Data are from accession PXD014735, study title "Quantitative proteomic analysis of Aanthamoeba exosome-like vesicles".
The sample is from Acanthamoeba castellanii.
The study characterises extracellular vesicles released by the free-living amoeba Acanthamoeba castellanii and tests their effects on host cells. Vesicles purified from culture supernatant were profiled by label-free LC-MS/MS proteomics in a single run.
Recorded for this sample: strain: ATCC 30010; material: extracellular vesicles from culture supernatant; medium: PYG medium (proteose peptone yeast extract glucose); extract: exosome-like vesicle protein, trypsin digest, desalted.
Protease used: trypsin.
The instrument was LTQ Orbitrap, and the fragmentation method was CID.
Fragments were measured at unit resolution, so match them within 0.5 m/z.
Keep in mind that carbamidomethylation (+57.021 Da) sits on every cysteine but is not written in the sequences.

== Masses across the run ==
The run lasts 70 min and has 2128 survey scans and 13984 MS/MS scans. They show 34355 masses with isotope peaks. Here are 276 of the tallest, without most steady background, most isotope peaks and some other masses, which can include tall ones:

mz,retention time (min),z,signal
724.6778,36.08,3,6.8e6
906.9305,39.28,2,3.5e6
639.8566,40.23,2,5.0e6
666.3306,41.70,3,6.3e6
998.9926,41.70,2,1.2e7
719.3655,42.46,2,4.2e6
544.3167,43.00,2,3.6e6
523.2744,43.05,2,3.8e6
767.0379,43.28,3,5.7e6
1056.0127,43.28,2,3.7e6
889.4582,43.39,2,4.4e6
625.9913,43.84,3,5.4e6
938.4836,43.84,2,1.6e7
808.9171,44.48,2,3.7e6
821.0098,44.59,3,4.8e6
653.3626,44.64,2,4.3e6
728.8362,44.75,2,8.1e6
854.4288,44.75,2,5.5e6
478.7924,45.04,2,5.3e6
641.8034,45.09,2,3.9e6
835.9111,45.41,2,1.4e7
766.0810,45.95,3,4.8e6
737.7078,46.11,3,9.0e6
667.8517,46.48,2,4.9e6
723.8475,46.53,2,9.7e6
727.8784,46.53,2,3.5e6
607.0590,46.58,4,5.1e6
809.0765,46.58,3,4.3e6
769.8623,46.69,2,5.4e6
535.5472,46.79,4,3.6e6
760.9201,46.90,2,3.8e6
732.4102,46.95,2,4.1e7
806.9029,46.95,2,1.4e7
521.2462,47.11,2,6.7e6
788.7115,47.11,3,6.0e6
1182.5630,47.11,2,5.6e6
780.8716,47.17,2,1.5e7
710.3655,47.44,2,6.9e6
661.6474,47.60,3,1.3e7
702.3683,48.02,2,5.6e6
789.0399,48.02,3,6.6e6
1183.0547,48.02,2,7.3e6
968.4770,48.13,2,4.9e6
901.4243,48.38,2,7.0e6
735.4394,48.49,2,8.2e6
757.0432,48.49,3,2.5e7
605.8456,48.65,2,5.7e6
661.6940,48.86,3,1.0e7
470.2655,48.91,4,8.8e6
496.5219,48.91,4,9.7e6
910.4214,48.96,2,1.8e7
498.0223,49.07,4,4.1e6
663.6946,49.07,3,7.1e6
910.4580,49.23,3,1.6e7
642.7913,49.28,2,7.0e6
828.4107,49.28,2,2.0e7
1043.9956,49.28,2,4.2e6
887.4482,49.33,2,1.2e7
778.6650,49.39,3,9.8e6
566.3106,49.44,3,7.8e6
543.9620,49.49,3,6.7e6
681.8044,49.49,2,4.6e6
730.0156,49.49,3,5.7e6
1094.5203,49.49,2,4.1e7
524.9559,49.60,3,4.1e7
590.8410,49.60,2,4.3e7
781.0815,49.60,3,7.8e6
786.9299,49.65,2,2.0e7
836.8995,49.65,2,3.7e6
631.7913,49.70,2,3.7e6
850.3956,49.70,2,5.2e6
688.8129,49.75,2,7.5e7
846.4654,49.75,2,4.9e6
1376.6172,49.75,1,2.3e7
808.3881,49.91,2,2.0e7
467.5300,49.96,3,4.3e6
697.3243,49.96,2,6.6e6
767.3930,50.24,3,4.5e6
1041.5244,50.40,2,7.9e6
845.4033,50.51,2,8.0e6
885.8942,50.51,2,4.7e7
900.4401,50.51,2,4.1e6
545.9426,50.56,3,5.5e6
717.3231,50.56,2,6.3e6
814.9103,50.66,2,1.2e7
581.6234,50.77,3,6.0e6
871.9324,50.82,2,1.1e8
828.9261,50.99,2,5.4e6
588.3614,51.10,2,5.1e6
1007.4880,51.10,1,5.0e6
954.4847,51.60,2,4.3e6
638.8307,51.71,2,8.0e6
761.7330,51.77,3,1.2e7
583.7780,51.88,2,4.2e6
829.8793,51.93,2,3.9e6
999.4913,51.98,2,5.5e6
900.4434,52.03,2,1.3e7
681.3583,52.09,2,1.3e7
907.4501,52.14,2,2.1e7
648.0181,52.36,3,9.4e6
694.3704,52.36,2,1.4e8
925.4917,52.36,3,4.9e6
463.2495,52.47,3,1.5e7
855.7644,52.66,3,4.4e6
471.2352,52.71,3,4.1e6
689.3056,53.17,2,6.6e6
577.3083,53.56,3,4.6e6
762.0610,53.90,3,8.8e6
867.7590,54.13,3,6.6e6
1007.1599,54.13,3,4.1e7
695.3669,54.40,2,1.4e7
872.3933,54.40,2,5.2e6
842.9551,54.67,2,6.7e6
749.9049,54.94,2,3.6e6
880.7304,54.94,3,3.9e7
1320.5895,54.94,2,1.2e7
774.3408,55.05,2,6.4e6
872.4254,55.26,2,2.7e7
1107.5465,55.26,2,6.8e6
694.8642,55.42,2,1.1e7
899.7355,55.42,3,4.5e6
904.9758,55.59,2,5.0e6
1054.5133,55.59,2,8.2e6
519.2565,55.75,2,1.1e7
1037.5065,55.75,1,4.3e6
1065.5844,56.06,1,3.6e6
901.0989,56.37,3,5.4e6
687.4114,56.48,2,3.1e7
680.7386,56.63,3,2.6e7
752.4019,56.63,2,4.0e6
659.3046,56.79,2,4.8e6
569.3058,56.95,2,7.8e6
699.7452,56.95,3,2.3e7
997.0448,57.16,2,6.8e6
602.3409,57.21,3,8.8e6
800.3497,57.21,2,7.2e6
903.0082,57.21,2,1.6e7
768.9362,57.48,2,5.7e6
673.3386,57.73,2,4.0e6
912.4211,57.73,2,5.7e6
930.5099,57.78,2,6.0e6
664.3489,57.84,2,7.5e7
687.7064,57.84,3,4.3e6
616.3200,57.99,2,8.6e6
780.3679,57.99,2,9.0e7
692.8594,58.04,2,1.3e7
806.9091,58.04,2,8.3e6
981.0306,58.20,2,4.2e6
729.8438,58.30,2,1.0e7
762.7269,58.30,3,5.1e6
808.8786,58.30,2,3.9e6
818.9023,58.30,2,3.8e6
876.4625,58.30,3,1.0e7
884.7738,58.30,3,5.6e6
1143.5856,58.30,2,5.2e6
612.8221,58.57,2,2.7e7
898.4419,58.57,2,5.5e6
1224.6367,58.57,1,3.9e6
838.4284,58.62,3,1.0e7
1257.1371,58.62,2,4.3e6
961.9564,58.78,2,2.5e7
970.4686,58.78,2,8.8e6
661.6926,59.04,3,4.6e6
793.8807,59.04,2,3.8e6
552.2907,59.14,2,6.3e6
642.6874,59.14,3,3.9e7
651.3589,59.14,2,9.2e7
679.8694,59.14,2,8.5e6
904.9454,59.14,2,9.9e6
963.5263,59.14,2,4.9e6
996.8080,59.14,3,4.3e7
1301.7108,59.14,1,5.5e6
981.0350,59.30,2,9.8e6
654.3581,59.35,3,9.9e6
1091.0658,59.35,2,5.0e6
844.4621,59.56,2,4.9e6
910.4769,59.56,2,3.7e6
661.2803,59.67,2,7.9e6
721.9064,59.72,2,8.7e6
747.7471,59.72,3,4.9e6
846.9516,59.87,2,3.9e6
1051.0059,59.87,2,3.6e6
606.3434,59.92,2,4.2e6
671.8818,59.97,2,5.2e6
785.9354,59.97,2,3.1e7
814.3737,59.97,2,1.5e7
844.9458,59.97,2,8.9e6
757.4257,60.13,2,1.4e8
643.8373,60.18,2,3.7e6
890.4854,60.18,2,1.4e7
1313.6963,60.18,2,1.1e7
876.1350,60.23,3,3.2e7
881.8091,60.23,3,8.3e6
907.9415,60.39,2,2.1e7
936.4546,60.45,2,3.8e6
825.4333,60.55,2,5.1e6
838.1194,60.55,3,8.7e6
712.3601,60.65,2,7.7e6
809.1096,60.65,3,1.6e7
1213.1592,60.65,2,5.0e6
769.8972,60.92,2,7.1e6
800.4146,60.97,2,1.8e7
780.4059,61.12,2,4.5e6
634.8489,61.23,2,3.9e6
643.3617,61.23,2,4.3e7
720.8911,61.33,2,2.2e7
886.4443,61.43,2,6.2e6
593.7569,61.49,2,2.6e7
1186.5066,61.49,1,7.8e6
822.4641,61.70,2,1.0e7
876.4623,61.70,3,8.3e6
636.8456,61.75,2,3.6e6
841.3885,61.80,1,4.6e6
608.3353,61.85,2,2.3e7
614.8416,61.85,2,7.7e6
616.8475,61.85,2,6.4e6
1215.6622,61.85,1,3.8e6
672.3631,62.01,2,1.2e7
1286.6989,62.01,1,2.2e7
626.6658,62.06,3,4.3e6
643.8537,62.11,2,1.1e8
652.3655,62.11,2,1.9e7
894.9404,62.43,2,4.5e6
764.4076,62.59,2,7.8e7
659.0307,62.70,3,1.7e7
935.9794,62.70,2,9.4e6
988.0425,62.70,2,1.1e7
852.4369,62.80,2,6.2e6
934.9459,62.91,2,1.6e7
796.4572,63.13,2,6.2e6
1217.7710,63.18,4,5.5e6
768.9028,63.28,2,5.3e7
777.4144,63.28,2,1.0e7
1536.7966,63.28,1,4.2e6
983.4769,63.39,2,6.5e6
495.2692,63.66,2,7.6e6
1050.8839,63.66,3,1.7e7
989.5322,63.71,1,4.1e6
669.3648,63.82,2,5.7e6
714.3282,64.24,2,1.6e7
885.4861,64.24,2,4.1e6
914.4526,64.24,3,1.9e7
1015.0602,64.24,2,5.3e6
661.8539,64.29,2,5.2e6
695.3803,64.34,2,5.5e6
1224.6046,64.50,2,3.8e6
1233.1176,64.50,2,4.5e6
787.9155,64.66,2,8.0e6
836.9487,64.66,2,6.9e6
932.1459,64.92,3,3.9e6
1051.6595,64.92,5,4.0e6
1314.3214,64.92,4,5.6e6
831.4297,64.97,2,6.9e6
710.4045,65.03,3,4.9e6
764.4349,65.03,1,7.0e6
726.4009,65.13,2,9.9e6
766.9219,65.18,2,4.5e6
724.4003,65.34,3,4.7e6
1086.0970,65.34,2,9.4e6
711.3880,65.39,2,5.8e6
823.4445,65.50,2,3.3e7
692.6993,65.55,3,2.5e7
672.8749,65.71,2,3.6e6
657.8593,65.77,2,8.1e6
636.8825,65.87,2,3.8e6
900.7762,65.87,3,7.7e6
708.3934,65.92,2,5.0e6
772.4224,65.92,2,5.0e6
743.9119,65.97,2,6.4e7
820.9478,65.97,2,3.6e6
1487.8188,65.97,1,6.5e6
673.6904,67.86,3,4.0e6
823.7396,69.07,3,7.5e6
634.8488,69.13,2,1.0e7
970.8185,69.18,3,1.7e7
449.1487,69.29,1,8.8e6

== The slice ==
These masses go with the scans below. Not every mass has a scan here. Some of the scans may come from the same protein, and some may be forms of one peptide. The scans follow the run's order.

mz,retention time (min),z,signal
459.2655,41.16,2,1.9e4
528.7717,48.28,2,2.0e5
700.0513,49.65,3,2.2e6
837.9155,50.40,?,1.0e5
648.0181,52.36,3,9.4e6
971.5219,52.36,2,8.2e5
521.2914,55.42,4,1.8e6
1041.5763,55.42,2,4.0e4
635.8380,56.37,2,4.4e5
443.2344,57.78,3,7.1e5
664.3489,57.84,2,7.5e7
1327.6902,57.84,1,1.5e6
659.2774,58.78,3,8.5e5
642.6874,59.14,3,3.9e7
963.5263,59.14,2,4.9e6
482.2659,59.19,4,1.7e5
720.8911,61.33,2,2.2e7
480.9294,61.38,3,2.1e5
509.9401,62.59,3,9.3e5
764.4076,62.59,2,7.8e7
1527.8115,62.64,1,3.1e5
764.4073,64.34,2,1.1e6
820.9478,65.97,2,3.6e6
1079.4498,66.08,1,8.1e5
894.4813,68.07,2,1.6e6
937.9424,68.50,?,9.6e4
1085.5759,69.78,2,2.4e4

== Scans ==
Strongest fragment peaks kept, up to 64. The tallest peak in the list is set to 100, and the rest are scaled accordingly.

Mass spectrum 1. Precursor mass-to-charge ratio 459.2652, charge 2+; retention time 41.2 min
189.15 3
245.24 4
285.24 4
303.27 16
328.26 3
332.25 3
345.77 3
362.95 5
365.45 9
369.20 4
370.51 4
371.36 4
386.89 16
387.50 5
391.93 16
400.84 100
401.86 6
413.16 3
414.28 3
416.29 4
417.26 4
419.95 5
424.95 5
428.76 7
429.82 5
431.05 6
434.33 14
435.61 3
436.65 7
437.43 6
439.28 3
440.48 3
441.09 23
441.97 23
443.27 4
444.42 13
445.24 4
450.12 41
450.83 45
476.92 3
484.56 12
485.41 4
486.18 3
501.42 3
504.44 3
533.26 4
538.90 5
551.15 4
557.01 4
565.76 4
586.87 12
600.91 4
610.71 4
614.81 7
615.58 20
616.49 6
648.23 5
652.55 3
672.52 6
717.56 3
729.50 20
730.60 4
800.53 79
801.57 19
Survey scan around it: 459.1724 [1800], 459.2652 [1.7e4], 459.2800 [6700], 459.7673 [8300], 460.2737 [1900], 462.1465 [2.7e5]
Explained peaks: 189.15 y(2), 303.27 y(4), 434.33 y(5), 371.36 b(3), 484.56 b(4), 615.58 b(5), 672.52 b(6), 729.50 b(7), 365.45 b(7)++, 800.53 b(8), 400.84 b(8)++, 450.12 precursor-H2O++, 485.41 b(4) M+1, 616.49 b(5) M+1, 730.60 b(7) M+1, 801.57 b(8) M+1
Putative peptide: RITIMGGAV
Confidence in the match: confident
Protein: Inosineuridine preferring nucleoside hydrolase family protein (ACA1_101060, L8GG65)

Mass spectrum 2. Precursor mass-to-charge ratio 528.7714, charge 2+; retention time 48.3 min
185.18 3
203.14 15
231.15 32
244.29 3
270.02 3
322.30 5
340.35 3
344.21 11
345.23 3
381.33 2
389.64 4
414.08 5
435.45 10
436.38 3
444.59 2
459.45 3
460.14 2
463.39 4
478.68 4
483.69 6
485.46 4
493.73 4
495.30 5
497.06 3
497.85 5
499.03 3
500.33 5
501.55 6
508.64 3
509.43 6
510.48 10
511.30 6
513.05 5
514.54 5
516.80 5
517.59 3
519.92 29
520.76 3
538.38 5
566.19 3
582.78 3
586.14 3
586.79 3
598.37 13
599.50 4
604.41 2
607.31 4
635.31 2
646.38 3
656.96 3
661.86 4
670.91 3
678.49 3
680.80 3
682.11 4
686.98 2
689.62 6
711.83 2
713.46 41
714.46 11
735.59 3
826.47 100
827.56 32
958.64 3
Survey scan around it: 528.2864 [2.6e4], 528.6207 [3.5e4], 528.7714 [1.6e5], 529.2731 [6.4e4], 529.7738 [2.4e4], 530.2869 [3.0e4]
Explained peaks: 322.30 y(2), 435.45 y(3), 598.37 y(4), 713.46 y(5), 826.47 y(6), 231.15 b(2), 344.21 b(3), 203.14 a(2), 519.92 precursor-H2O++, 436.38 y(3) M+1, 599.50 y(4) M+1, 714.46 y(5) M+1, 827.56 y(6) M+1
Putative peptide: TEIDYLFR
Confidence in the match: confident
Protein: Inosineuridine preferring nucleoside hydrolase family protein (ACA1_101060, L8GG65)

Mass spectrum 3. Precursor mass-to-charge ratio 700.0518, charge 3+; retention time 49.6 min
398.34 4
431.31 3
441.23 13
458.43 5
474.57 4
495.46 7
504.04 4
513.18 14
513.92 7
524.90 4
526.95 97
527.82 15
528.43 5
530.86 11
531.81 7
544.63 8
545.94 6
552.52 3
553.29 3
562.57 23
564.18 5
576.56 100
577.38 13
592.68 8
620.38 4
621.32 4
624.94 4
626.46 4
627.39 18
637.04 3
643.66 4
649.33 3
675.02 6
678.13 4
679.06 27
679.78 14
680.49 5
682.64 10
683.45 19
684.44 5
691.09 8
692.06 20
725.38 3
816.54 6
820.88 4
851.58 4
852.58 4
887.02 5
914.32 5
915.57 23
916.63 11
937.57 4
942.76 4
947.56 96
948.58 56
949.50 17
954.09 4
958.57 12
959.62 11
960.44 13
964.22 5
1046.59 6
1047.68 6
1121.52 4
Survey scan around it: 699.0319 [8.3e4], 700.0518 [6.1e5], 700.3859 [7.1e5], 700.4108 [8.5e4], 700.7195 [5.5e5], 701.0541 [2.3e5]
Explained peaks: 947.56 y(8), 1046.59 y(9), 816.54 b(8), 915.57 b(9), 458.43 b(9)++, 526.95 b(10)++, 576.56 b(11)++, 624.94 b(12)++, 916.63 b(9) M+1, 948.58 y(8) M+1
Putative peptide: RITIM[Oxidation]GGAVHVPGNLFFPR
Confidence in the match: fairly confident
Protein: Inosineuridine preferring nucleoside hydrolase family protein (ACA1_101060, L8GG65)

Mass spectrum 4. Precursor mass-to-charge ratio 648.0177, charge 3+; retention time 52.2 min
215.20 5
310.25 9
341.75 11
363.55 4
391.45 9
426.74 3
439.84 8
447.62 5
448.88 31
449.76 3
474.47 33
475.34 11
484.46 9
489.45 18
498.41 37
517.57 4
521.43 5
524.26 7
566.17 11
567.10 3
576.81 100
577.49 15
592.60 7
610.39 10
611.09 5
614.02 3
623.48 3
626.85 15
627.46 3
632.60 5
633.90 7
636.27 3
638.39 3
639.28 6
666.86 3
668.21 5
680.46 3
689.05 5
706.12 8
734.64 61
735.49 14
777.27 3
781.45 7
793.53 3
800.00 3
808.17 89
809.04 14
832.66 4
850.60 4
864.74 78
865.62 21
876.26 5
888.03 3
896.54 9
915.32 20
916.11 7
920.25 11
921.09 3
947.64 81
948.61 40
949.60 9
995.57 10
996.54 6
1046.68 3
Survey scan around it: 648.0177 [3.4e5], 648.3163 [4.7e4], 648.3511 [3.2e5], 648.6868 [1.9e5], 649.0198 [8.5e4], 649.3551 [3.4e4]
Relative to scan 3, this peptide measures about 156.10 Da lighter. Shared peaks include scan 3's y(8) and y(9). Moved by the same mass, divided by the ion's charge: that scan's b(10)++ to 448.88 (b(9)++ here), b(11)++ to 498.41 (b(10)++ here).
Explained peaks: 566.17 y(4), 793.53 y(6), 850.60 y(7), 947.64 y(8), 474.47 y(8)++, 1046.68 y(9), 592.60 y(10)++, 706.12 y(13)++, 734.64 y(14)++, 808.17 y(15)++, 864.74 y(16)++, 576.81 y(16)+++, 915.32 y(17)++, 610.39 y(17)+++, 215.20 b(2), 896.54 b(9), 448.88 b(9)++, 995.57 b(10), 498.41 b(10)++, 689.05 b(14)++, 310.25 b(3)-H2O, 439.84 b(9)-H2O++, 489.45 b(10)-H2O++, 567.10 y(4) M+1, 948.61 y(8) M+1, 996.54 b(10) M+1
Putative peptide: ITIM[Oxidation]GGAVHVPGNLFFPR
Confidence in the match: confident
Protein: Inosineuridine preferring nucleoside hydrolase family protein (ACA1_101060, L8GG65)

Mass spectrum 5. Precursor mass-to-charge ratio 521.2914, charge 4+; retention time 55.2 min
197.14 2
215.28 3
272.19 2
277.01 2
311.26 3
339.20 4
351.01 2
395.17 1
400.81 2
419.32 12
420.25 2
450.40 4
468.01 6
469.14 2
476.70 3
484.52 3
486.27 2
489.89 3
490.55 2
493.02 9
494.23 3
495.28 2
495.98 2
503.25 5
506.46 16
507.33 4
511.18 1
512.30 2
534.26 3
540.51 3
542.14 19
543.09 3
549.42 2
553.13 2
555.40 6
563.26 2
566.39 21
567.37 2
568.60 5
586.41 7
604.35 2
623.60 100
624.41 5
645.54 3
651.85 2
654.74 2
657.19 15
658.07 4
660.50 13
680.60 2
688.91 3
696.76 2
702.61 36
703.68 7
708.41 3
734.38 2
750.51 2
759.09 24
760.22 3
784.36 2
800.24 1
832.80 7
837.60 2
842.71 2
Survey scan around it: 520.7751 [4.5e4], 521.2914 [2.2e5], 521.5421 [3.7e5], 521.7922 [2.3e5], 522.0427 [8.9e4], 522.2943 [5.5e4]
Explained peaks: 419.32 y(3), 566.39 y(4), 450.40 b(9)++, 645.54 b(13)++, 702.61 b(14)++, 759.09 b(15)++, 506.46 b(15)+++, 420.25 y(3) M+1, 567.37 y(4) M+1
Putative peptide: RITIMGGAVHVPGNLFFPR
Confidence in the match: confident
Protein: Inosineuridine preferring nucleoside hydrolase family protein (ACA1_101060, L8GG65)

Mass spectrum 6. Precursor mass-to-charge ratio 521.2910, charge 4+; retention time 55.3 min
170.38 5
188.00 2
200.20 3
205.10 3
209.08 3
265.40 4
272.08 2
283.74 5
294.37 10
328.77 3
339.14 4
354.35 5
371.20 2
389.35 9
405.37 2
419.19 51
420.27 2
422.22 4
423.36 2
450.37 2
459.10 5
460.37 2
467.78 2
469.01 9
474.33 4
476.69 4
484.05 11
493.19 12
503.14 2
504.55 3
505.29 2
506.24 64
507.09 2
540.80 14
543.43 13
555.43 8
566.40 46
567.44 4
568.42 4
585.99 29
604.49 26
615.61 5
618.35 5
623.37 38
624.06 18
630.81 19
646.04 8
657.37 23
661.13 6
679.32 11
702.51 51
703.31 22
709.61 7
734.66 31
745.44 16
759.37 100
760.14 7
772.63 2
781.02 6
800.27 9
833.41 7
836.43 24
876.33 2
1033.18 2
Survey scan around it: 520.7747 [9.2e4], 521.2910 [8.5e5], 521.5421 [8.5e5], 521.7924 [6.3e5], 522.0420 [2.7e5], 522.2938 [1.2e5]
The same precursor as scan 5 and at about the same time. Recurring here: scan 5's b(14)++, b(15)++, b(15)+++, y(3) and y(4).
Explained peaks: 272.08 y(2), 419.19 y(3), 566.40 y(4), 283.74 y(4)++, 679.32 y(5), 474.33 y(8)++, 734.66 y(14)++, 371.20 b(3), 484.05 b(4), 568.42 b(11)++, 702.51 b(14)++, 759.37 b(15)++, 506.24 b(15)+++, 555.43 b(16)+++, 604.49 b(17)+++, 833.41 y(7)-NH3, 800.27 b(8) or y(15)++, 420.27 y(3) M+1, 567.44 y(4) M+1
Putative peptide: RITIMGGAVHVPGNLFFPR
Confidence in the match: confident
Protein: Inosineuridine preferring nucleoside hydrolase family protein (ACA1_101060, L8GG65)

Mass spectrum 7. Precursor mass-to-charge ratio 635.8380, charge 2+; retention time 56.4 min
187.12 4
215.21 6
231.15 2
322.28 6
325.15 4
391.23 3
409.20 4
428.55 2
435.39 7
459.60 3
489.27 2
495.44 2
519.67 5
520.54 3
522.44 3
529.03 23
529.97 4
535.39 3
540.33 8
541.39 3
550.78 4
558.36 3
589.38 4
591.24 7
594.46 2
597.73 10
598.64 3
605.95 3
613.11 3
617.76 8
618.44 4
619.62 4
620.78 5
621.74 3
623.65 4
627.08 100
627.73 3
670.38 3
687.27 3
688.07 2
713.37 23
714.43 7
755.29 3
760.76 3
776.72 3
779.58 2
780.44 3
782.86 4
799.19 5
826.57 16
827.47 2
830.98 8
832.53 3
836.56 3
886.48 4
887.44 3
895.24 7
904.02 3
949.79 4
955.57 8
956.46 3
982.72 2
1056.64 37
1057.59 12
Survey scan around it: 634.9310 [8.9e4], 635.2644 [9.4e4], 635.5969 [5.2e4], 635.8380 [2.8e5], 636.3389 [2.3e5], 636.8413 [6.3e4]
Compared with scan 2, the neutral mass is about 214.13 Da heavier. The peaks in common include that scan's y(2), y(3), y(5) and y(6). Moved by the same mass: that scan's b(3) to 558.36 (b(5) here).
Explained peaks: 322.28 y(2), 435.39 y(3), 713.37 y(5), 826.57 y(6), 955.57 y(7), 1056.64 y(8), 529.03 y(8)++, 215.21 b(2), 558.36 b(5), 836.56 b(7), 540.33 b(5)-H2O, 627.08 precursor-H2O++, 541.39 b(5)-H2O M+1, 714.43 y(5) M+1, 827.47 y(6) M+1, 956.46 y(7) M+1, 1057.59 y(8) M+1
Putative peptide: TLTEIDYLFR
Confidence in the match: confident
Protein: Inosineuridine preferring nucleoside hydrolase family protein (ACA1_101060, L8GG65)

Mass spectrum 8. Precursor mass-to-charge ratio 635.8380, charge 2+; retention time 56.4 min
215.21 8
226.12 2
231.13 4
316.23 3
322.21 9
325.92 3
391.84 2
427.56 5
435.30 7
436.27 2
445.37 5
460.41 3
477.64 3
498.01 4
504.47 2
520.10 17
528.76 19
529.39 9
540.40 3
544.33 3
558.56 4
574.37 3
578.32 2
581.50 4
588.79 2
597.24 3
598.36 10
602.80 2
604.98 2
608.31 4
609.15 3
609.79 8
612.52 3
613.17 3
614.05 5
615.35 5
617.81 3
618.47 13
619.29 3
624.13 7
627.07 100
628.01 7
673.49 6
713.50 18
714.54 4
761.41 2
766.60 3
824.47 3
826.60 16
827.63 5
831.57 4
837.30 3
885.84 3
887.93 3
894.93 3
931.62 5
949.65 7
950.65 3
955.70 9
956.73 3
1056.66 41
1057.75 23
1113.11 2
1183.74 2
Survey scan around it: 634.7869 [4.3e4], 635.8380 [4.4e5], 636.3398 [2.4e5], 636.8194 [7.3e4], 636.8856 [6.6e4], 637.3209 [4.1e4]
The same precursor as scan 7 and at about the same time. Shared peaks include that scan's b(5), y(2), y(3), y(5), y(6), y(7), y(8) and y(8)++.
Explained peaks: 322.21 y(2), 435.30 y(3), 598.36 y(4), 713.50 y(5), 826.60 y(6), 955.70 y(7), 1056.66 y(8), 528.76 y(8)++, 215.21 b(2), 316.23 b(3), 445.37 b(4), 558.56 b(5), 673.49 b(6), 949.65 b(8), 581.50 y(4)-NH3, 520.10 y(8)-H2O++, 540.40 b(5)-H2O, 931.62 b(8)-H2O, 627.07 precursor-H2O++, 436.27 y(3) M+1, 714.54 y(5) M+1, 827.63 y(6) M+1, 950.65 b(8) M+1, 956.73 y(7) M+1, 1057.75 y(8) M+1
Putative peptide: TLTEIDYLFR
Confidence in the match: confident
Protein: Inosineuridine preferring nucleoside hydrolase family protein (ACA1_101060, L8GG65)

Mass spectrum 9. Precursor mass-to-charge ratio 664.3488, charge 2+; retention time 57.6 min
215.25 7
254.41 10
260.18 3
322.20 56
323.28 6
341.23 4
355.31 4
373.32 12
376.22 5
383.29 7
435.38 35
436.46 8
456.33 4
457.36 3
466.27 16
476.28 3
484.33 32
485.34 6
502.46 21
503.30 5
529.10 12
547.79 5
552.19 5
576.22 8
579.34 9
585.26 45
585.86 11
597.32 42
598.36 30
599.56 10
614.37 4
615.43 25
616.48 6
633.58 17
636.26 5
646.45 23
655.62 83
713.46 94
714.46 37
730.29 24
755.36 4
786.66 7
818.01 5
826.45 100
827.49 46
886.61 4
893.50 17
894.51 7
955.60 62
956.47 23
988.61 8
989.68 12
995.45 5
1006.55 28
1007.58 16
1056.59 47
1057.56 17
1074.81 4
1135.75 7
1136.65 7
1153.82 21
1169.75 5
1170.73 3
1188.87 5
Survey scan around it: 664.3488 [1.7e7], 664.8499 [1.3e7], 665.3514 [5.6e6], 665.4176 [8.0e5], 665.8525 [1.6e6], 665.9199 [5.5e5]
Relative to scan 7, the neutral mass is about 57.02 Da heavier. Recurring here: scan 7's y(2), y(3), y(5), y(6), y(7), y(8) and y(8)++. Shifted by that mass: that scan's b(5) to 615.43 (b(6) here), b(7) to 893.50 (b(8) here).
Explained peaks: 322.20 y(2), 435.38 y(3), 598.36 y(4), 713.46 y(5), 826.45 y(6), 955.60 y(7), 1056.59 y(8), 529.10 y(8)++, 1169.75 y(9), 585.26 y(9)++, 373.32 b(4), 502.46 b(5), 615.43 b(6), 730.29 b(7), 893.50 b(8), 1006.55 b(9), 355.31 b(4)-H2O, 484.33 b(5)-H2O, 597.32 b(6)-H2O, 988.61 b(9)-H2O, 1135.75 b(10)-H2O, 655.62 precursor-H2O++, 436.46 y(3) M+1, 485.34 b(5)-H2O M+1, 503.30 b(5) M+1, 599.56 y(4) M+1, 616.48 b(6) M+1, 714.46 y(5) M+1, 827.49 y(6) M+1, 894.51 b(8) M+1, 956.47 y(7) M+1, 1007.58 b(9) M+1, 1057.56 y(8) M+1, 1170.73 y(9) M+1
Putative peptide: GTLTEIDYLFR
Confidence in the match: confident
Protein: Inosineuridine preferring nucleoside hydrolase family protein (ACA1_101060, L8GG65)

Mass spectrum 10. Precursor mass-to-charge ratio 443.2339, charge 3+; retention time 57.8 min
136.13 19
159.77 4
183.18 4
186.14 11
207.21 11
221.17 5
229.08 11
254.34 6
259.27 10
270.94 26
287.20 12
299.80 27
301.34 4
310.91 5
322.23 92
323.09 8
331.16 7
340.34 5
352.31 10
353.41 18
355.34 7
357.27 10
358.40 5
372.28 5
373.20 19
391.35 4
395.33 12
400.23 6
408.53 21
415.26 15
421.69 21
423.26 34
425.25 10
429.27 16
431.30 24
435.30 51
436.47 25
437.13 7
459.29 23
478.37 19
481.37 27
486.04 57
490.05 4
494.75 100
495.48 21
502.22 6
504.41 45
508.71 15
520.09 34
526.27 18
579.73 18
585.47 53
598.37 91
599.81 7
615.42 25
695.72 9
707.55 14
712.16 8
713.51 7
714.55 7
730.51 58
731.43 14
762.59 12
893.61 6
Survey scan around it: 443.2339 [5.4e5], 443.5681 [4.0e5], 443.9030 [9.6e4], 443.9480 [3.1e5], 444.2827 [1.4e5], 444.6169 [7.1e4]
The same neutral mass as scan 9, in a different charge state and at about the same time. Shared peaks include that scan's b(5), b(6), b(7), y(2), y(3), y(4), y(5) and y(9)++.
Explained peaks: 322.23 y(2), 435.30 y(3), 598.37 y(4), 713.51 y(5), 357.27 y(5)++, 478.37 y(7)++, 585.47 y(9)++, 373.20 b(4), 502.22 b(5), 615.42 b(6), 730.51 b(7), 494.75 b(9)-H2O++, 136.13 imm. Y, 731.43 b(7) M+1
Putative peptide: GTLTEIDYLFR
Confidence in the match: confident
Protein: Inosineuridine preferring nucleoside hydrolase family protein (ACA1_101060, L8GG65)

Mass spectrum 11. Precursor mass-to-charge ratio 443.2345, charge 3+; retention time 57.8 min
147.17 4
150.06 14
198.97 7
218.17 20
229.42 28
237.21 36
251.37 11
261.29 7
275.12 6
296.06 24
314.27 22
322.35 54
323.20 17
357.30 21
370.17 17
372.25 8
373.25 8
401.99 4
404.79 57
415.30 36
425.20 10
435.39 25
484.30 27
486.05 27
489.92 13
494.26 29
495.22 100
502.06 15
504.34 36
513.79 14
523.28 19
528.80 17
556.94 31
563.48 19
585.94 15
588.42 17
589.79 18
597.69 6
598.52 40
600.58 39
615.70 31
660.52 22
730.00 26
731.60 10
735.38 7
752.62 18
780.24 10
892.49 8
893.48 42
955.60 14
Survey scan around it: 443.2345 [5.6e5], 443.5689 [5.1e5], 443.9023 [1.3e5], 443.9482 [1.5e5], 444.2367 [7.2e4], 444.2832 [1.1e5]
Same neutral mass as scan 9, at another charge and at about the same time. Recurring here: that scan's b(8), y(2), y(3), y(4), y(7) and y(8)++.
Explained peaks: 322.35 y(2), 435.39 y(3), 218.17 y(3)++, 598.52 y(4), 955.60 y(7), 528.80 y(8)++, 893.48 b(8), 484.30 b(5)-H2O, 495.22 b(9)-H2O++
Putative peptide: GTLTEIDYLFR
Confidence in the match: confident
Protein: Inosineuridine preferring nucleoside hydrolase family protein (ACA1_101060, L8GG65)

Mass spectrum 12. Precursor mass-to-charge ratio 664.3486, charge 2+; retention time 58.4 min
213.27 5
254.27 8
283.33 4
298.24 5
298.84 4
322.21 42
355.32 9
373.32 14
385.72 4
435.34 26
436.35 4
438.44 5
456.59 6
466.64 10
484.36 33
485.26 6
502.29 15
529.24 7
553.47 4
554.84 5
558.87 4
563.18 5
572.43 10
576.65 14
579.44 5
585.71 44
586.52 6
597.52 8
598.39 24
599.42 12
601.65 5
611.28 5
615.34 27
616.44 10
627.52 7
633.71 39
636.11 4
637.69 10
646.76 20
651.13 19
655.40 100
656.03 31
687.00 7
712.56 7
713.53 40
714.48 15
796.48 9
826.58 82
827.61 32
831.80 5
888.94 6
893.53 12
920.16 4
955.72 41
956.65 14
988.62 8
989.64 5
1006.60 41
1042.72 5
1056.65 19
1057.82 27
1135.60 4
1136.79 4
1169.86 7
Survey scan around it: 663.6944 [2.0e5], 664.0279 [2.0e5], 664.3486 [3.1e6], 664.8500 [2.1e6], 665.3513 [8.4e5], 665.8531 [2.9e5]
The same precursor as scan 9. The peaks in common include that scan's y(2), y(3), y(4), y(5), y(6), y(7), y(8) and y(9)++.
Explained peaks: 322.21 y(2), 435.34 y(3), 598.39 y(4), 713.53 y(5), 826.58 y(6), 955.72 y(7), 1056.65 y(8), 585.71 y(9)++, 636.11 y(10)++, 373.32 b(4), 502.29 b(5), 615.34 b(6), 893.53 b(8), 1006.60 b(9), 254.27 b(3)-H2O, 355.32 b(4)-H2O, 484.36 b(5)-H2O, 712.56 b(7)-H2O, 988.62 b(9)-H2O, 1135.60 b(10)-H2O, 655.40 precursor-H2O++, 436.35 y(3) M+1, 485.26 b(5)-H2O M+1, 599.42 y(4) M+1, 616.44 b(6) M+1, 714.48 y(5) M+1, 827.61 y(6) M+1, 956.65 y(7) M+1, 989.64 b(9)-H2O M+1
Putative peptide: GTLTEIDYLFR
Confidence in the match: confident
Protein: Inosineuridine preferring nucleoside hydrolase family protein (ACA1_101060, L8GG65)

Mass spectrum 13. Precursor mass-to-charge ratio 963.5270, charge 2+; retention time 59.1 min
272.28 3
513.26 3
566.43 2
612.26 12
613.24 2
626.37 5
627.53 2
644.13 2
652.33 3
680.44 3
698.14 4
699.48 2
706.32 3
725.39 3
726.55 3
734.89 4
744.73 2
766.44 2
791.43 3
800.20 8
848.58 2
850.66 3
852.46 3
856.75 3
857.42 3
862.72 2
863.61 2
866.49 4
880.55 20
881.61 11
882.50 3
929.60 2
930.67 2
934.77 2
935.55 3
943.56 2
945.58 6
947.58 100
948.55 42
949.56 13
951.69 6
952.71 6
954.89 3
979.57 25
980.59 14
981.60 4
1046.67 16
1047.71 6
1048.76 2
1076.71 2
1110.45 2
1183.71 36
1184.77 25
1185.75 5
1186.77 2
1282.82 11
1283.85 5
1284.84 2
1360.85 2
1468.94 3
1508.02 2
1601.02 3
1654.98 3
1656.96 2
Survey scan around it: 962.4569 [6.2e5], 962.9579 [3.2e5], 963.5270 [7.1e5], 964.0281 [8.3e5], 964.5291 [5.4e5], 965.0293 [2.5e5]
Compared with scan 4, the neutral mass is about 15.99 Da lighter. Shared peaks include scan 4's y(4), y(7), y(8) and y(9). Moved by the same mass, divided by the ion's charge: that scan's b(9) to 880.55, b(10) to 979.57, y(15)++ to 800.20, y(16)++ to 856.75.
Explained peaks: 272.28 y(2), 566.43 y(4), 850.66 y(7), 947.58 y(8), 1046.67 y(9), 1183.71 y(10), 1282.82 y(11), 800.20 y(15)++, 856.75 y(16)++, 880.55 b(9), 979.57 b(10), 1076.71 b(11), 1360.85 b(14), 1508.02 b(15), 1654.98 b(16), 929.60 y(8)-H2O, 626.37 b(7)-H2O, 725.39 b(8)-H2O, 951.69 a(10), 627.53 b(7)-H2O M+1, 881.61 b(9) M+1, 948.55 y(8) M+1, 980.59 b(10) M+1, 1047.71 y(9) M+1, 1184.77 y(10) M+1, 1283.85 y(11) M+1
Putative peptide: ITIMGGAVHVPGNLFFPR
Confidence in the match: confident
Protein: Inosineuridine preferring nucleoside hydrolase family protein (ACA1_101060, L8GG65)

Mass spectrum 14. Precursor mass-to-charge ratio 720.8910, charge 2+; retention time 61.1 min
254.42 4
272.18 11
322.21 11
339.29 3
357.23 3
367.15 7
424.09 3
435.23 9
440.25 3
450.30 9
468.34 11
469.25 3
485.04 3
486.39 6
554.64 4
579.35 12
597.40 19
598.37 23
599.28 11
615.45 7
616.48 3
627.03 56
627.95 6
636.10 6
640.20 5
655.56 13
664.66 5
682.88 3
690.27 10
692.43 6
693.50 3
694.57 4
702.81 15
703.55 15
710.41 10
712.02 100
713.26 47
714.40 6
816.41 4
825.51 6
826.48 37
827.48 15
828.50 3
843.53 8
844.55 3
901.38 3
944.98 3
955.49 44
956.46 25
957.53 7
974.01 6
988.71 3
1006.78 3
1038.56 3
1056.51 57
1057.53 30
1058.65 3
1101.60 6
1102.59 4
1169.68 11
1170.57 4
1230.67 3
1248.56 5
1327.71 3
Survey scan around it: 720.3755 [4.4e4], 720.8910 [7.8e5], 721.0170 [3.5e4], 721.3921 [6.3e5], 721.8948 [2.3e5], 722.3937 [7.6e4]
Compared with scan 9, the neutral mass is about 113.08 Da heavier. The peaks in common include scan 9's y(2), y(3), y(4), y(6), y(7), y(8) and y(9). Moved by the same mass: that scan's b(4) to 486.39 (b(5) here), b(5) to 615.45 (b(6) here), b(7) to 843.53 (b(8) here).
Explained peaks: 322.21 y(2), 435.23 y(3), 598.37 y(4), 826.48 y(6), 955.49 y(7), 1056.51 y(8), 1169.68 y(9), 1327.71 y(11), 272.18 b(3), 486.39 b(5), 615.45 b(6), 843.53 b(8), 1038.56 y(8)-H2O, 627.03 y(10)-H2O++, 655.56 y(11)-H2O++, 468.34 b(5)-H2O, 597.40 b(6)-H2O, 710.41 b(7)-H2O, 825.51 b(8)-H2O, 1101.60 b(10)-H2O, 357.23 a(4), 712.02 precursor-H2O++, 469.25 b(5)-H2O M+1, 599.28 y(4) M+1, 616.48 b(6) M+1, 827.48 y(6) M+1, 844.55 b(8) M+1, 956.46 y(7) M+1, 1057.53 y(8) M+1, 1102.59 b(10)-H2O M+1, 1170.57 y(9) M+1
Putative peptide: LGTLTEIDYLFR
Confidence in the match: confident
Protein: Inosineuridine preferring nucleoside hydrolase family protein (ACA1_101060, L8GG65)

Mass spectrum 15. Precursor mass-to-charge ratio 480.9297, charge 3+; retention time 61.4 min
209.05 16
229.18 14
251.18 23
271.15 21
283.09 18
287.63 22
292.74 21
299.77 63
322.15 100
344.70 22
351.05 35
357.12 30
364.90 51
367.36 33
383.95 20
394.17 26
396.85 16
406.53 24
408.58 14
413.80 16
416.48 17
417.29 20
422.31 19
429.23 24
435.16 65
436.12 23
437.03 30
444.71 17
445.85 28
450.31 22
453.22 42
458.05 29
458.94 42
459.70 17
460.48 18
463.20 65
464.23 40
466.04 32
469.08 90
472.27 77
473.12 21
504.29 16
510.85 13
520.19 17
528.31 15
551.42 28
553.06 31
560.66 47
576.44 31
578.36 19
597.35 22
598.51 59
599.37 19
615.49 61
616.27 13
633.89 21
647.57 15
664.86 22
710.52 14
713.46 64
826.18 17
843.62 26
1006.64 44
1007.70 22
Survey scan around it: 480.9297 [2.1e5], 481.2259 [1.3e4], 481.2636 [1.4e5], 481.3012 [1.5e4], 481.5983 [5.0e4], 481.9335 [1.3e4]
The same neutral mass as scan 14, at another charge and at about the same time. The peaks in common include scan 14's b(6), b(8), y(2), y(3) and y(4).
Explained peaks: 322.15 y(2), 435.16 y(3), 598.51 y(4), 713.46 y(5), 615.49 b(6), 364.90 b(7)++, 843.62 b(8), 422.31 b(8)++, 1006.64 b(9), 560.66 b(10)++, 633.89 b(11)++, 417.29 y(3)-H2O, 367.36 b(4)-H2O, 710.52 b(7)-H2O, 551.42 b(10)-H2O++, 436.12 y(3) M+1, 599.37 y(4) M+1, 1007.70 b(9) M+1
Putative peptide: LGTLTEIDYLFR
Confidence in the match: confident
Protein: Inosineuridine preferring nucleoside hydrolase family protein (ACA1_101060, L8GG65)

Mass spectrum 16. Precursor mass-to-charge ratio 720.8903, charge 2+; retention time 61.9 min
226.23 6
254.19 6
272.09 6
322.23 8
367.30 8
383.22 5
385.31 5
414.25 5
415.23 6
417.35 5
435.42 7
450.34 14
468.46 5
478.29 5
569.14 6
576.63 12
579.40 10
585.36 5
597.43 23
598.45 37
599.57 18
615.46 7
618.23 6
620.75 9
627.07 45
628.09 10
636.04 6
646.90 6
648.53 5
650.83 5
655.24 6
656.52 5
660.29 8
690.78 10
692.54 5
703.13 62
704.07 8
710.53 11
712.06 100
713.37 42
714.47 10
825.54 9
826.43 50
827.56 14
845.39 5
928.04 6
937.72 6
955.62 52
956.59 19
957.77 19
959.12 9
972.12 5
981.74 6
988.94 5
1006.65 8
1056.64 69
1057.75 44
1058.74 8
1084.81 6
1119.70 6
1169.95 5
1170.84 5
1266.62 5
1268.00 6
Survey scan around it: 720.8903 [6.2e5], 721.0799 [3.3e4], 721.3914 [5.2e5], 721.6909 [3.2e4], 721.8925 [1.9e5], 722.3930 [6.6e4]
The same neutral mass as scan 15, in a different charge state. Shared peaks include that scan's b(6), b(9), y(2), y(3), y(4) and y(5).
Explained peaks: 322.23 y(2), 435.42 y(3), 598.45 y(4), 713.37 y(5), 826.43 y(6), 955.62 y(7), 1056.64 y(8), 585.36 y(9)++, 636.04 y(10)++, 385.31 b(4), 615.46 b(6), 1006.65 b(9), 1119.70 b(10), 1266.62 b(11), 417.35 y(3)-H2O, 576.63 y(9)-H2O++, 627.07 y(10)-H2O++, 254.19 b(3)-H2O, 367.30 b(4)-H2O, 468.46 b(5)-H2O, 597.43 b(6)-H2O, 710.53 b(7)-H2O, 825.54 b(8)-H2O, 712.06 precursor-H2O++, 599.57 y(4) M+1, 714.47 y(5) M+1, 827.56 y(6) M+1, 956.59 y(7) M+1, 1057.75 y(8) M+1
Putative peptide: LGTLTEIDYLFR
Confidence in the match: confident
Protein: Inosineuridine preferring nucleoside hydrolase family protein (ACA1_101060, L8GG65)

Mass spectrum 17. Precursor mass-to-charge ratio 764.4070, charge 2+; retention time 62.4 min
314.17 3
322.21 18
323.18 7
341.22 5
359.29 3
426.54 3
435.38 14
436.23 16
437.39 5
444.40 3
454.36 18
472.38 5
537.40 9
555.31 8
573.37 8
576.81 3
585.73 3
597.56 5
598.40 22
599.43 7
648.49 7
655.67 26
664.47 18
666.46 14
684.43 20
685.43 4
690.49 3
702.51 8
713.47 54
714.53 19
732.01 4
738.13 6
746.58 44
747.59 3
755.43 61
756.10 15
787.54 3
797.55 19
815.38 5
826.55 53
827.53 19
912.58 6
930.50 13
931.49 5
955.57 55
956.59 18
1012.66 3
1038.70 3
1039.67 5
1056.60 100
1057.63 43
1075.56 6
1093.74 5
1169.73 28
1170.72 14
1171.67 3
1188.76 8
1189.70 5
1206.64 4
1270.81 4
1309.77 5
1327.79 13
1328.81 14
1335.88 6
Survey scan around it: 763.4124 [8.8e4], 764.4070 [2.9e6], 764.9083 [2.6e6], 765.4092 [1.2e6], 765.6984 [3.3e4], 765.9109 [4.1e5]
Compared with scan 14, the neutral mass is about 87.03 Da heavier. Shared peaks include that scan's y(2), y(3), y(4), y(6), y(7), y(8), y(9) and y(11). Shifted by that mass: that scan's b(3) to 359.29 (b(4) here), b(5) to 573.37 (b(6) here), b(6) to 702.51 (b(7) here), b(8) to 930.50 (b(9) here).
Explained peaks: 322.21 y(2), 435.38 y(3), 598.40 y(4), 713.47 y(5), 826.55 y(6), 955.57 y(7), 1056.60 y(8), 1169.73 y(9), 1270.81 y(10), 1327.79 y(11), 664.47 y(11)++, 359.29 b(4), 472.38 b(5), 573.37 b(6), 702.51 b(7), 930.50 b(9), 1093.74 b(10), 1206.64 b(11), 1038.70 y(8)-H2O, 1039.67 y(8)-NH3, 1309.77 y(11)-H2O, 655.67 y(11)-H2O++, 341.22 b(4)-H2O, 454.36 b(5)-H2O, 555.31 b(6)-H2O, 684.43 b(7)-H2O, 797.55 b(8)-H2O, 912.58 b(9)-H2O, 1075.56 b(10)-H2O, 1188.76 b(11)-H2O, 1335.88 b(12)-H2O, 444.40 a(5), 787.54 a(8), 755.43 precursor-H2O++, 599.43 y(4) M+1, 685.43 b(7)-H2O M+1, 714.53 y(5) M+1, 827.53 y(6) M+1, 931.49 b(9) M+1, 956.59 y(7) M+1, 1057.63 y(8) M+1, 1170.72 y(9) M+1
Putative peptide: SLGTLTEIDYLFR
Confidence in the match: confident
Protein: Inosineuridine preferring nucleoside hydrolase family protein (ACA1_101060, L8GG65)

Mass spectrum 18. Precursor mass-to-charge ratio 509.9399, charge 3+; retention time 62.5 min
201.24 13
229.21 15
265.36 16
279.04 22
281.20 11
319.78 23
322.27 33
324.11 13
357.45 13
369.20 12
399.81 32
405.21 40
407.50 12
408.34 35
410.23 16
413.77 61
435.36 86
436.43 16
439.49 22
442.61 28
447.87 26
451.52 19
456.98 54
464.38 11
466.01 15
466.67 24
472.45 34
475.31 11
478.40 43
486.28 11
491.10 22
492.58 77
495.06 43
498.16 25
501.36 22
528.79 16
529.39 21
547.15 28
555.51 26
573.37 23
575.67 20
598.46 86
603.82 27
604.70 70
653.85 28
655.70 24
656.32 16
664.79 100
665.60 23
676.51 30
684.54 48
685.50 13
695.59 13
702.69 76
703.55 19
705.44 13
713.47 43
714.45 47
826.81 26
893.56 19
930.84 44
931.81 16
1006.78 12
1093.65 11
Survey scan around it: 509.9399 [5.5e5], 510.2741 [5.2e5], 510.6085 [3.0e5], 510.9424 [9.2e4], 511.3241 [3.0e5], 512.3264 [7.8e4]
The same neutral mass as scan 17, at another charge and at about the same time. Recurring here: scan 17's b(5), b(6), b(10), y(2), y(3), y(4), y(5) and y(11)++.
Explained peaks: 322.27 y(2), 435.36 y(3), 598.46 y(4), 713.47 y(5), 357.45 y(5)++, 413.77 y(6)++, 478.40 y(7)++, 528.79 y(8)++, 664.79 y(11)++, 201.24 b(2), 472.45 b(5), 573.37 b(6), 408.34 b(8)++, 466.01 b(9)++, 1093.65 b(10), 456.98 b(9)-H2O++, 436.43 y(3) M+1
Putative peptide: SLGTLTEIDYLFR
Confidence in the match: confident
Protein: Inosineuridine preferring nucleoside hydrolase family protein (ACA1_101060, L8GG65)

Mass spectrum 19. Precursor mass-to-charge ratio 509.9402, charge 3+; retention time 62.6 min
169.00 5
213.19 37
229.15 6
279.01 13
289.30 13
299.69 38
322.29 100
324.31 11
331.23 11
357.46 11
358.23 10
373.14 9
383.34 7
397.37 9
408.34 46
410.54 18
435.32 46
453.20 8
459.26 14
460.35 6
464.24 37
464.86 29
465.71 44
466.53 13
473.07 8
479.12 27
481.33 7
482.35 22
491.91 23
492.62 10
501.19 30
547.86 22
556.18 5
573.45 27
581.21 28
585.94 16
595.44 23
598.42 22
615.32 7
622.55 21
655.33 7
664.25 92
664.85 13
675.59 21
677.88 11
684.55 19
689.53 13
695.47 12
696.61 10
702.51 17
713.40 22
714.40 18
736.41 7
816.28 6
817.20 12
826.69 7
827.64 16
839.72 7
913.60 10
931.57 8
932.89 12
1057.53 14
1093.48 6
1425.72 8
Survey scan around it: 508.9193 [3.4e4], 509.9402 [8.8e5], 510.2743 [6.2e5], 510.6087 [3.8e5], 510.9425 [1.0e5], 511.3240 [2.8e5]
The same neutral mass as scan 17, at another charge and at about the same time. The peaks in common include that scan's b(7), b(10), y(2), y(3), y(4), y(5), y(6) and y(11)++.
Explained peaks: 322.29 y(2), 435.32 y(3), 598.42 y(4), 299.69 y(4)++, 713.40 y(5), 357.46 y(5)++, 826.69 y(6), 664.25 y(11)++, 573.45 b(6), 702.51 b(7), 408.34 b(8)++, 465.71 b(9)++, 1093.48 b(10), 695.47 y(5)-H2O, 655.33 y(11)-H2O++, 331.23 a(4)
Putative peptide: SLGTLTEIDYLFR
Confidence in the match: confident
Protein: Inosineuridine preferring nucleoside hydrolase family protein (ACA1_101060, L8GG65)

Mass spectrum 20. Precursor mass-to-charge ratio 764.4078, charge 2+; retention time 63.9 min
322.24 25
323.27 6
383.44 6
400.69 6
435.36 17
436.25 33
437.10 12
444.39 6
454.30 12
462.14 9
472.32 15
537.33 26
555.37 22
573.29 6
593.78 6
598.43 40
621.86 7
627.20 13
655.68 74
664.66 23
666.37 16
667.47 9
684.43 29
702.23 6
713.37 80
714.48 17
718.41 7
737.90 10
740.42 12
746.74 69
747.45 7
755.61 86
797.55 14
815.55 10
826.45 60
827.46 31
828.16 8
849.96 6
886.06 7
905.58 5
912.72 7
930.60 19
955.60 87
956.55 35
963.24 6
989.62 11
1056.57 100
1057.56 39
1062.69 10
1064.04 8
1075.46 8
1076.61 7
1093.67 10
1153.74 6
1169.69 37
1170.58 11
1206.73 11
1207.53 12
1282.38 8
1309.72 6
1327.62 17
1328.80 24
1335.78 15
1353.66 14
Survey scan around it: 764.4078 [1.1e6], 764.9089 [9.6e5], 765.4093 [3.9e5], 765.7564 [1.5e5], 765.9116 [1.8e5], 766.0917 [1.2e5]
Same precursor as scan 17. The peaks in common include scan 17's y(4), y(5), y(6), y(7), y(8), y(9), y(11) and y(11)++.
Explained peaks: 322.24 y(2), 435.36 y(3), 598.43 y(4), 713.37 y(5), 826.45 y(6), 955.60 y(7), 1056.57 y(8), 1169.69 y(9), 1327.62 y(11), 664.66 y(11)++, 472.32 b(5), 573.29 b(6), 815.55 b(8), 930.60 b(9), 1093.67 b(10), 1206.73 b(11), 1353.66 b(12), 1309.72 y(11)-H2O, 454.30 b(5)-H2O, 555.37 b(6)-H2O, 684.43 b(7)-H2O, 797.55 b(8)-H2O, 1075.46 b(10)-H2O, 1335.78 b(12)-H2O, 444.39 a(5), 755.61 precursor-H2O++, 714.48 y(5) M+1, 827.46 y(6) M+1, 956.55 y(7) M+1, 1057.56 y(8) M+1, 1170.58 y(9) M+1
Putative peptide: SLGTLTEIDYLFR
Confidence in the match: confident
Protein: Inosineuridine preferring nucleoside hydrolase family protein (ACA1_101060, L8GG65)

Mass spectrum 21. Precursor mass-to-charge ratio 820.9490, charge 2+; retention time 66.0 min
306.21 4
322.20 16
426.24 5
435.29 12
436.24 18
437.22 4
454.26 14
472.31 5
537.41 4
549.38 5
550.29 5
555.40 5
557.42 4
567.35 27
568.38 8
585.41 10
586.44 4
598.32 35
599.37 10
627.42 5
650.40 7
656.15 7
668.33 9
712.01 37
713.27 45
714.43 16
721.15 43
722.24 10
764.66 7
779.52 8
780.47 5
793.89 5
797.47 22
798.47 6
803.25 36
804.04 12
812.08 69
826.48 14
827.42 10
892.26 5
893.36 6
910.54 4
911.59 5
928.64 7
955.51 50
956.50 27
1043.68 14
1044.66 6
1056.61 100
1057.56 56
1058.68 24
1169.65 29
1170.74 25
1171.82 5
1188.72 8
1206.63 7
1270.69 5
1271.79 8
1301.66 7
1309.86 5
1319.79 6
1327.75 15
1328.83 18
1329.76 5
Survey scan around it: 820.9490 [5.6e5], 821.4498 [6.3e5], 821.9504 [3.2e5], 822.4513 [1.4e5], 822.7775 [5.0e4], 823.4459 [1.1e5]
Compared with scan 20, this peptide measures about 113.08 Da heavier. The peaks in common include that scan's y(3), y(4), y(5), y(6), y(7), y(8), y(9) and y(11). Moved by the same mass: scan 20's b(5) to 585.41 (b(6) here), b(8) to 928.64 (b(9) here), b(9) to 1043.68 (b(10) here), b(10) to 1206.63 (b(11) here), b(11) to 1319.79 (b(12) here).
Explained peaks: 322.20 y(2), 435.29 y(3), 598.32 y(4), 713.27 y(5), 826.48 y(6), 955.51 y(7), 1056.61 y(8), 1169.65 y(9), 1270.69 y(10), 1327.75 y(11), 721.15 y(12)++, 764.66 y(13)++, 472.31 b(5), 585.41 b(6), 928.64 b(9), 1043.68 b(10), 1206.63 b(11), 1319.79 b(12), 712.01 y(12)-H2O++, 454.26 b(5)-H2O, 567.35 b(6)-H2O, 668.33 b(7)-H2O, 797.47 b(8)-H2O, 910.54 b(9)-H2O, 1188.72 b(11)-H2O, 1301.66 b(12)-H2O, 557.42 a(6), 812.08 precursor-H2O++, 568.38 b(6)-H2O M+1, 586.44 b(6) M+1, 599.37 y(4) M+1, 714.43 y(5) M+1, 956.50 y(7) M+1, 1044.66 b(10) M+1, 1057.56 y(8) M+1, 1170.74 y(9) M+1
Putative peptide: LSLGTLTEIDYLFR
Confidence in the match: confident
Protein: Inosineuridine preferring nucleoside hydrolase family protein (ACA1_101060, L8GG65)

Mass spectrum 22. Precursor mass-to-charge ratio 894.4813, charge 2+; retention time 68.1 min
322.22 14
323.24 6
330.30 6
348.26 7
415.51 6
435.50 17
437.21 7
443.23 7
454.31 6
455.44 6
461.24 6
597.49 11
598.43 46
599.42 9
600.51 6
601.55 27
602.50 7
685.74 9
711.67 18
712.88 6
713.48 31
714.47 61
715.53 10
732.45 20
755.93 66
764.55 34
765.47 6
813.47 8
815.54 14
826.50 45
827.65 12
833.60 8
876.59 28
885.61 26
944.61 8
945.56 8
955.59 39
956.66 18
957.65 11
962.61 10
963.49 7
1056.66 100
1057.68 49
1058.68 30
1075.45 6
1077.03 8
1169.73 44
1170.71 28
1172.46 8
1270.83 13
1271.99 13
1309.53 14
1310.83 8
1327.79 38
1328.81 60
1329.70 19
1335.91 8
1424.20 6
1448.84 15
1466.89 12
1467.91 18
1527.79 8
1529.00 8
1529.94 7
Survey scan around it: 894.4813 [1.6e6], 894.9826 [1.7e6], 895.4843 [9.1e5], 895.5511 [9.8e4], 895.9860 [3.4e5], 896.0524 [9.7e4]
Relative to scan 21, the neutral mass is about 147.06 Da heavier. Shared peaks include scan 21's y(5), y(6), y(7), y(8), y(9), y(10), y(11) and y(13)++. Moved by the same mass: scan 21's b(6) to 732.45 (b(7) here), b(12) to 1466.89 (b(13) here).
Explained peaks: 322.22 y(2), 435.50 y(3), 598.43 y(4), 713.48 y(5), 826.50 y(6), 955.59 y(7), 1056.66 y(8), 1169.73 y(9), 1270.83 y(10), 1327.79 y(11), 1527.79 y(13), 764.55 y(13)++, 348.26 b(3), 461.24 b(4), 732.45 b(7), 833.60 b(8), 962.61 b(9), 1466.89 b(13), 1310.83 y(11)-NH3, 330.30 b(3)-H2O, 443.23 b(4)-H2O, 601.55 b(6)-H2O, 714.47 b(7)-H2O, 815.54 b(8)-H2O, 944.61 b(9)-H2O, 1448.84 b(13)-H2O, 885.61 precursor-H2O++, 599.42 y(4) M+1, 602.50 b(6)-H2O M+1, 715.53 b(7)-H2O M+1, 827.65 y(6) M+1, 956.66 y(7) M+1, 963.49 b(9) M+1, 1057.68 y(8) M+1, 1170.71 y(9) M+1, 1271.99 y(10) M+1
Putative peptide: FLSLGTLTEIDYLFR
Confidence in the match: confident
Protein: Inosineuridine preferring nucleoside hydrolase family protein (ACA1_101060, L8GG65)

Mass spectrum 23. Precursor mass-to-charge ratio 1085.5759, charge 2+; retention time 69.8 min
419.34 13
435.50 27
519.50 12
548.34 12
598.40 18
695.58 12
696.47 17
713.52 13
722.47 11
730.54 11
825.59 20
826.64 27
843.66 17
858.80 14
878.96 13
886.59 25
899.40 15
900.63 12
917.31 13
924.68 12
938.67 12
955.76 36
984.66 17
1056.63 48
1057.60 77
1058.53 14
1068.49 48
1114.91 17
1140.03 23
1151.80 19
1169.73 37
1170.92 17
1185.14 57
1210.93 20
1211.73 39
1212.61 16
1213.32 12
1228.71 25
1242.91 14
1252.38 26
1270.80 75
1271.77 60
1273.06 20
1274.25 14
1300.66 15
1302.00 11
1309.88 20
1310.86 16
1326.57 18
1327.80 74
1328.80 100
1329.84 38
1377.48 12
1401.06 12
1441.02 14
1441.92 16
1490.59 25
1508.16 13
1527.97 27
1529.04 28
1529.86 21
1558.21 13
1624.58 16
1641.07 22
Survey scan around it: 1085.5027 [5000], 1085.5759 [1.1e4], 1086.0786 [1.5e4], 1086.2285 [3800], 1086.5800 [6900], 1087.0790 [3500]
Relative to scan 22, the neutral mass is about 382.19 Da heavier. Recurring here: that scan's y(5), y(6), y(7), y(8), y(9), y(10), y(11) and y(13). Shifted by that mass: that scan's b(3) to 730.54 (b(7) here), b(4) to 843.66 (b(8) here), b(7) to 1114.91 (b(11) here).
Explained peaks: 435.50 y(3), 598.40 y(4), 713.52 y(5), 826.64 y(6), 955.76 y(7), 1056.63 y(8), 1169.73 y(9), 1270.80 y(10), 1327.80 y(11), 1441.02 y(12), 1527.97 y(13), 1641.07 y(14), 730.54 b(7), 843.66 b(8), 1114.91 b(11), 696.47 y(5)-NH3, 938.67 y(7)-NH3, 1151.80 y(9)-H2O, 825.59 b(8)-H2O, 1170.92 y(9) M+1, 1271.77 y(10) M+1, 1529.04 y(13) M+1
Putative peptide: GPVEFLSLGTLTEIDYLFR
Confidence in the match: confident
Protein: Inosineuridine preferring nucleoside hydrolase family protein (ACA1_101060, L8GG65)

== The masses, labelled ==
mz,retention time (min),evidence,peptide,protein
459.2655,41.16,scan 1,RITIMGGAV,Inosineuridine preferring nucleoside hydrolase family protein (L8GG65)
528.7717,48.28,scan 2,TEIDYLFR,Inosineuridine preferring nucleoside hydrolase family protein (L8GG65)
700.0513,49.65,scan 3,RITIM[Oxidation]GGAVHVPGNLFFPR,Inosineuridine preferring nucleoside hydrolase family protein (L8GG65)
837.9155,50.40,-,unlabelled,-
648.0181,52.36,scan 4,ITIM[Oxidation]GGAVHVPGNLFFPR,Inosineuridine preferring nucleoside hydrolase family protein (L8GG65)
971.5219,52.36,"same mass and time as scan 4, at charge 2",ITIM[Oxidation]GGAVHVPGNLFFPR,Inosineuridine preferring nucleoside hydrolase family protein (L8GG65)
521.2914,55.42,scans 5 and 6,RITIMGGAVHVPGNLFFPR,Inosineuridine preferring nucleoside hydrolase family protein (L8GG65)
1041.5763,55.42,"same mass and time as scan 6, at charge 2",RITIMGGAVHVPGNLFFPR,Inosineuridine preferring nucleoside hydrolase family protein (L8GG65)
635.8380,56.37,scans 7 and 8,TLTEIDYLFR,Inosineuridine preferring nucleoside hydrolase family protein (L8GG65)
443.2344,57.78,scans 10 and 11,GTLTEIDYLFR,Inosineuridine preferring nucleoside hydrolase family protein (L8GG65)
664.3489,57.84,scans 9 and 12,GTLTEIDYLFR,Inosineuridine preferring nucleoside hydrolase family protein (L8GG65)
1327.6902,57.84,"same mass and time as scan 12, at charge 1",GTLTEIDYLFR,Inosineuridine preferring nucleoside hydrolase family protein (L8GG65)
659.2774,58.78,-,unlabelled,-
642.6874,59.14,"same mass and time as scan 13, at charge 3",ITIMGGAVHVPGNLFFPR,Inosineuridine preferring nucleoside hydrolase family protein (L8GG65)
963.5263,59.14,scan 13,ITIMGGAVHVPGNLFFPR,Inosineuridine preferring nucleoside hydrolase family protein (L8GG65)
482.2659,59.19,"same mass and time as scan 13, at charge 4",ITIMGGAVHVPGNLFFPR,Inosineuridine preferring nucleoside hydrolase family protein (L8GG65)
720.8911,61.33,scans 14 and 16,LGTLTEIDYLFR,Inosineuridine preferring nucleoside hydrolase family protein (L8GG65)
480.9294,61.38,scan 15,LGTLTEIDYLFR,Inosineuridine preferring nucleoside hydrolase family protein (L8GG65)
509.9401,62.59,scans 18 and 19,SLGTLTEIDYLFR,Inosineuridine preferring nucleoside hydrolase family protein (L8GG65)
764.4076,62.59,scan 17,SLGTLTEIDYLFR,Inosineuridine preferring nucleoside hydrolase family protein (L8GG65)
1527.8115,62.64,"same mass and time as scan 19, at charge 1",SLGTLTEIDYLFR,Inosineuridine preferring nucleoside hydrolase family protein (L8GG65)
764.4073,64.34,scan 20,SLGTLTEIDYLFR,Inosineuridine preferring nucleoside hydrolase family protein (L8GG65)
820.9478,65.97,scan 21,LSLGTLTEIDYLFR,Inosineuridine preferring nucleoside hydrolase family protein (L8GG65)
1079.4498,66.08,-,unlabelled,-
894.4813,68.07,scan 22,FLSLGTLTEIDYLFR,Inosineuridine preferring nucleoside hydrolase family protein (L8GG65)
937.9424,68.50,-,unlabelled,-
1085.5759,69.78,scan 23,GPVEFLSLGTLTEIDYLFR,Inosineuridine preferring nucleoside hydrolase family protein (L8GG65)

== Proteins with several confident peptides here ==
- Scans 1, 2, 3, 4, 5, 6, 7, 8, 9, 10, 11, 12, 13, 14, 15, 16, 17, 18, 19, 20, 21, 22 and 23: 11 peptides of Inosineuridine preferring nucleoside hydrolase family protein (ACA1_101060, L8GG65). These scans cover residues 143-161 and 172-190 of its 340 residues.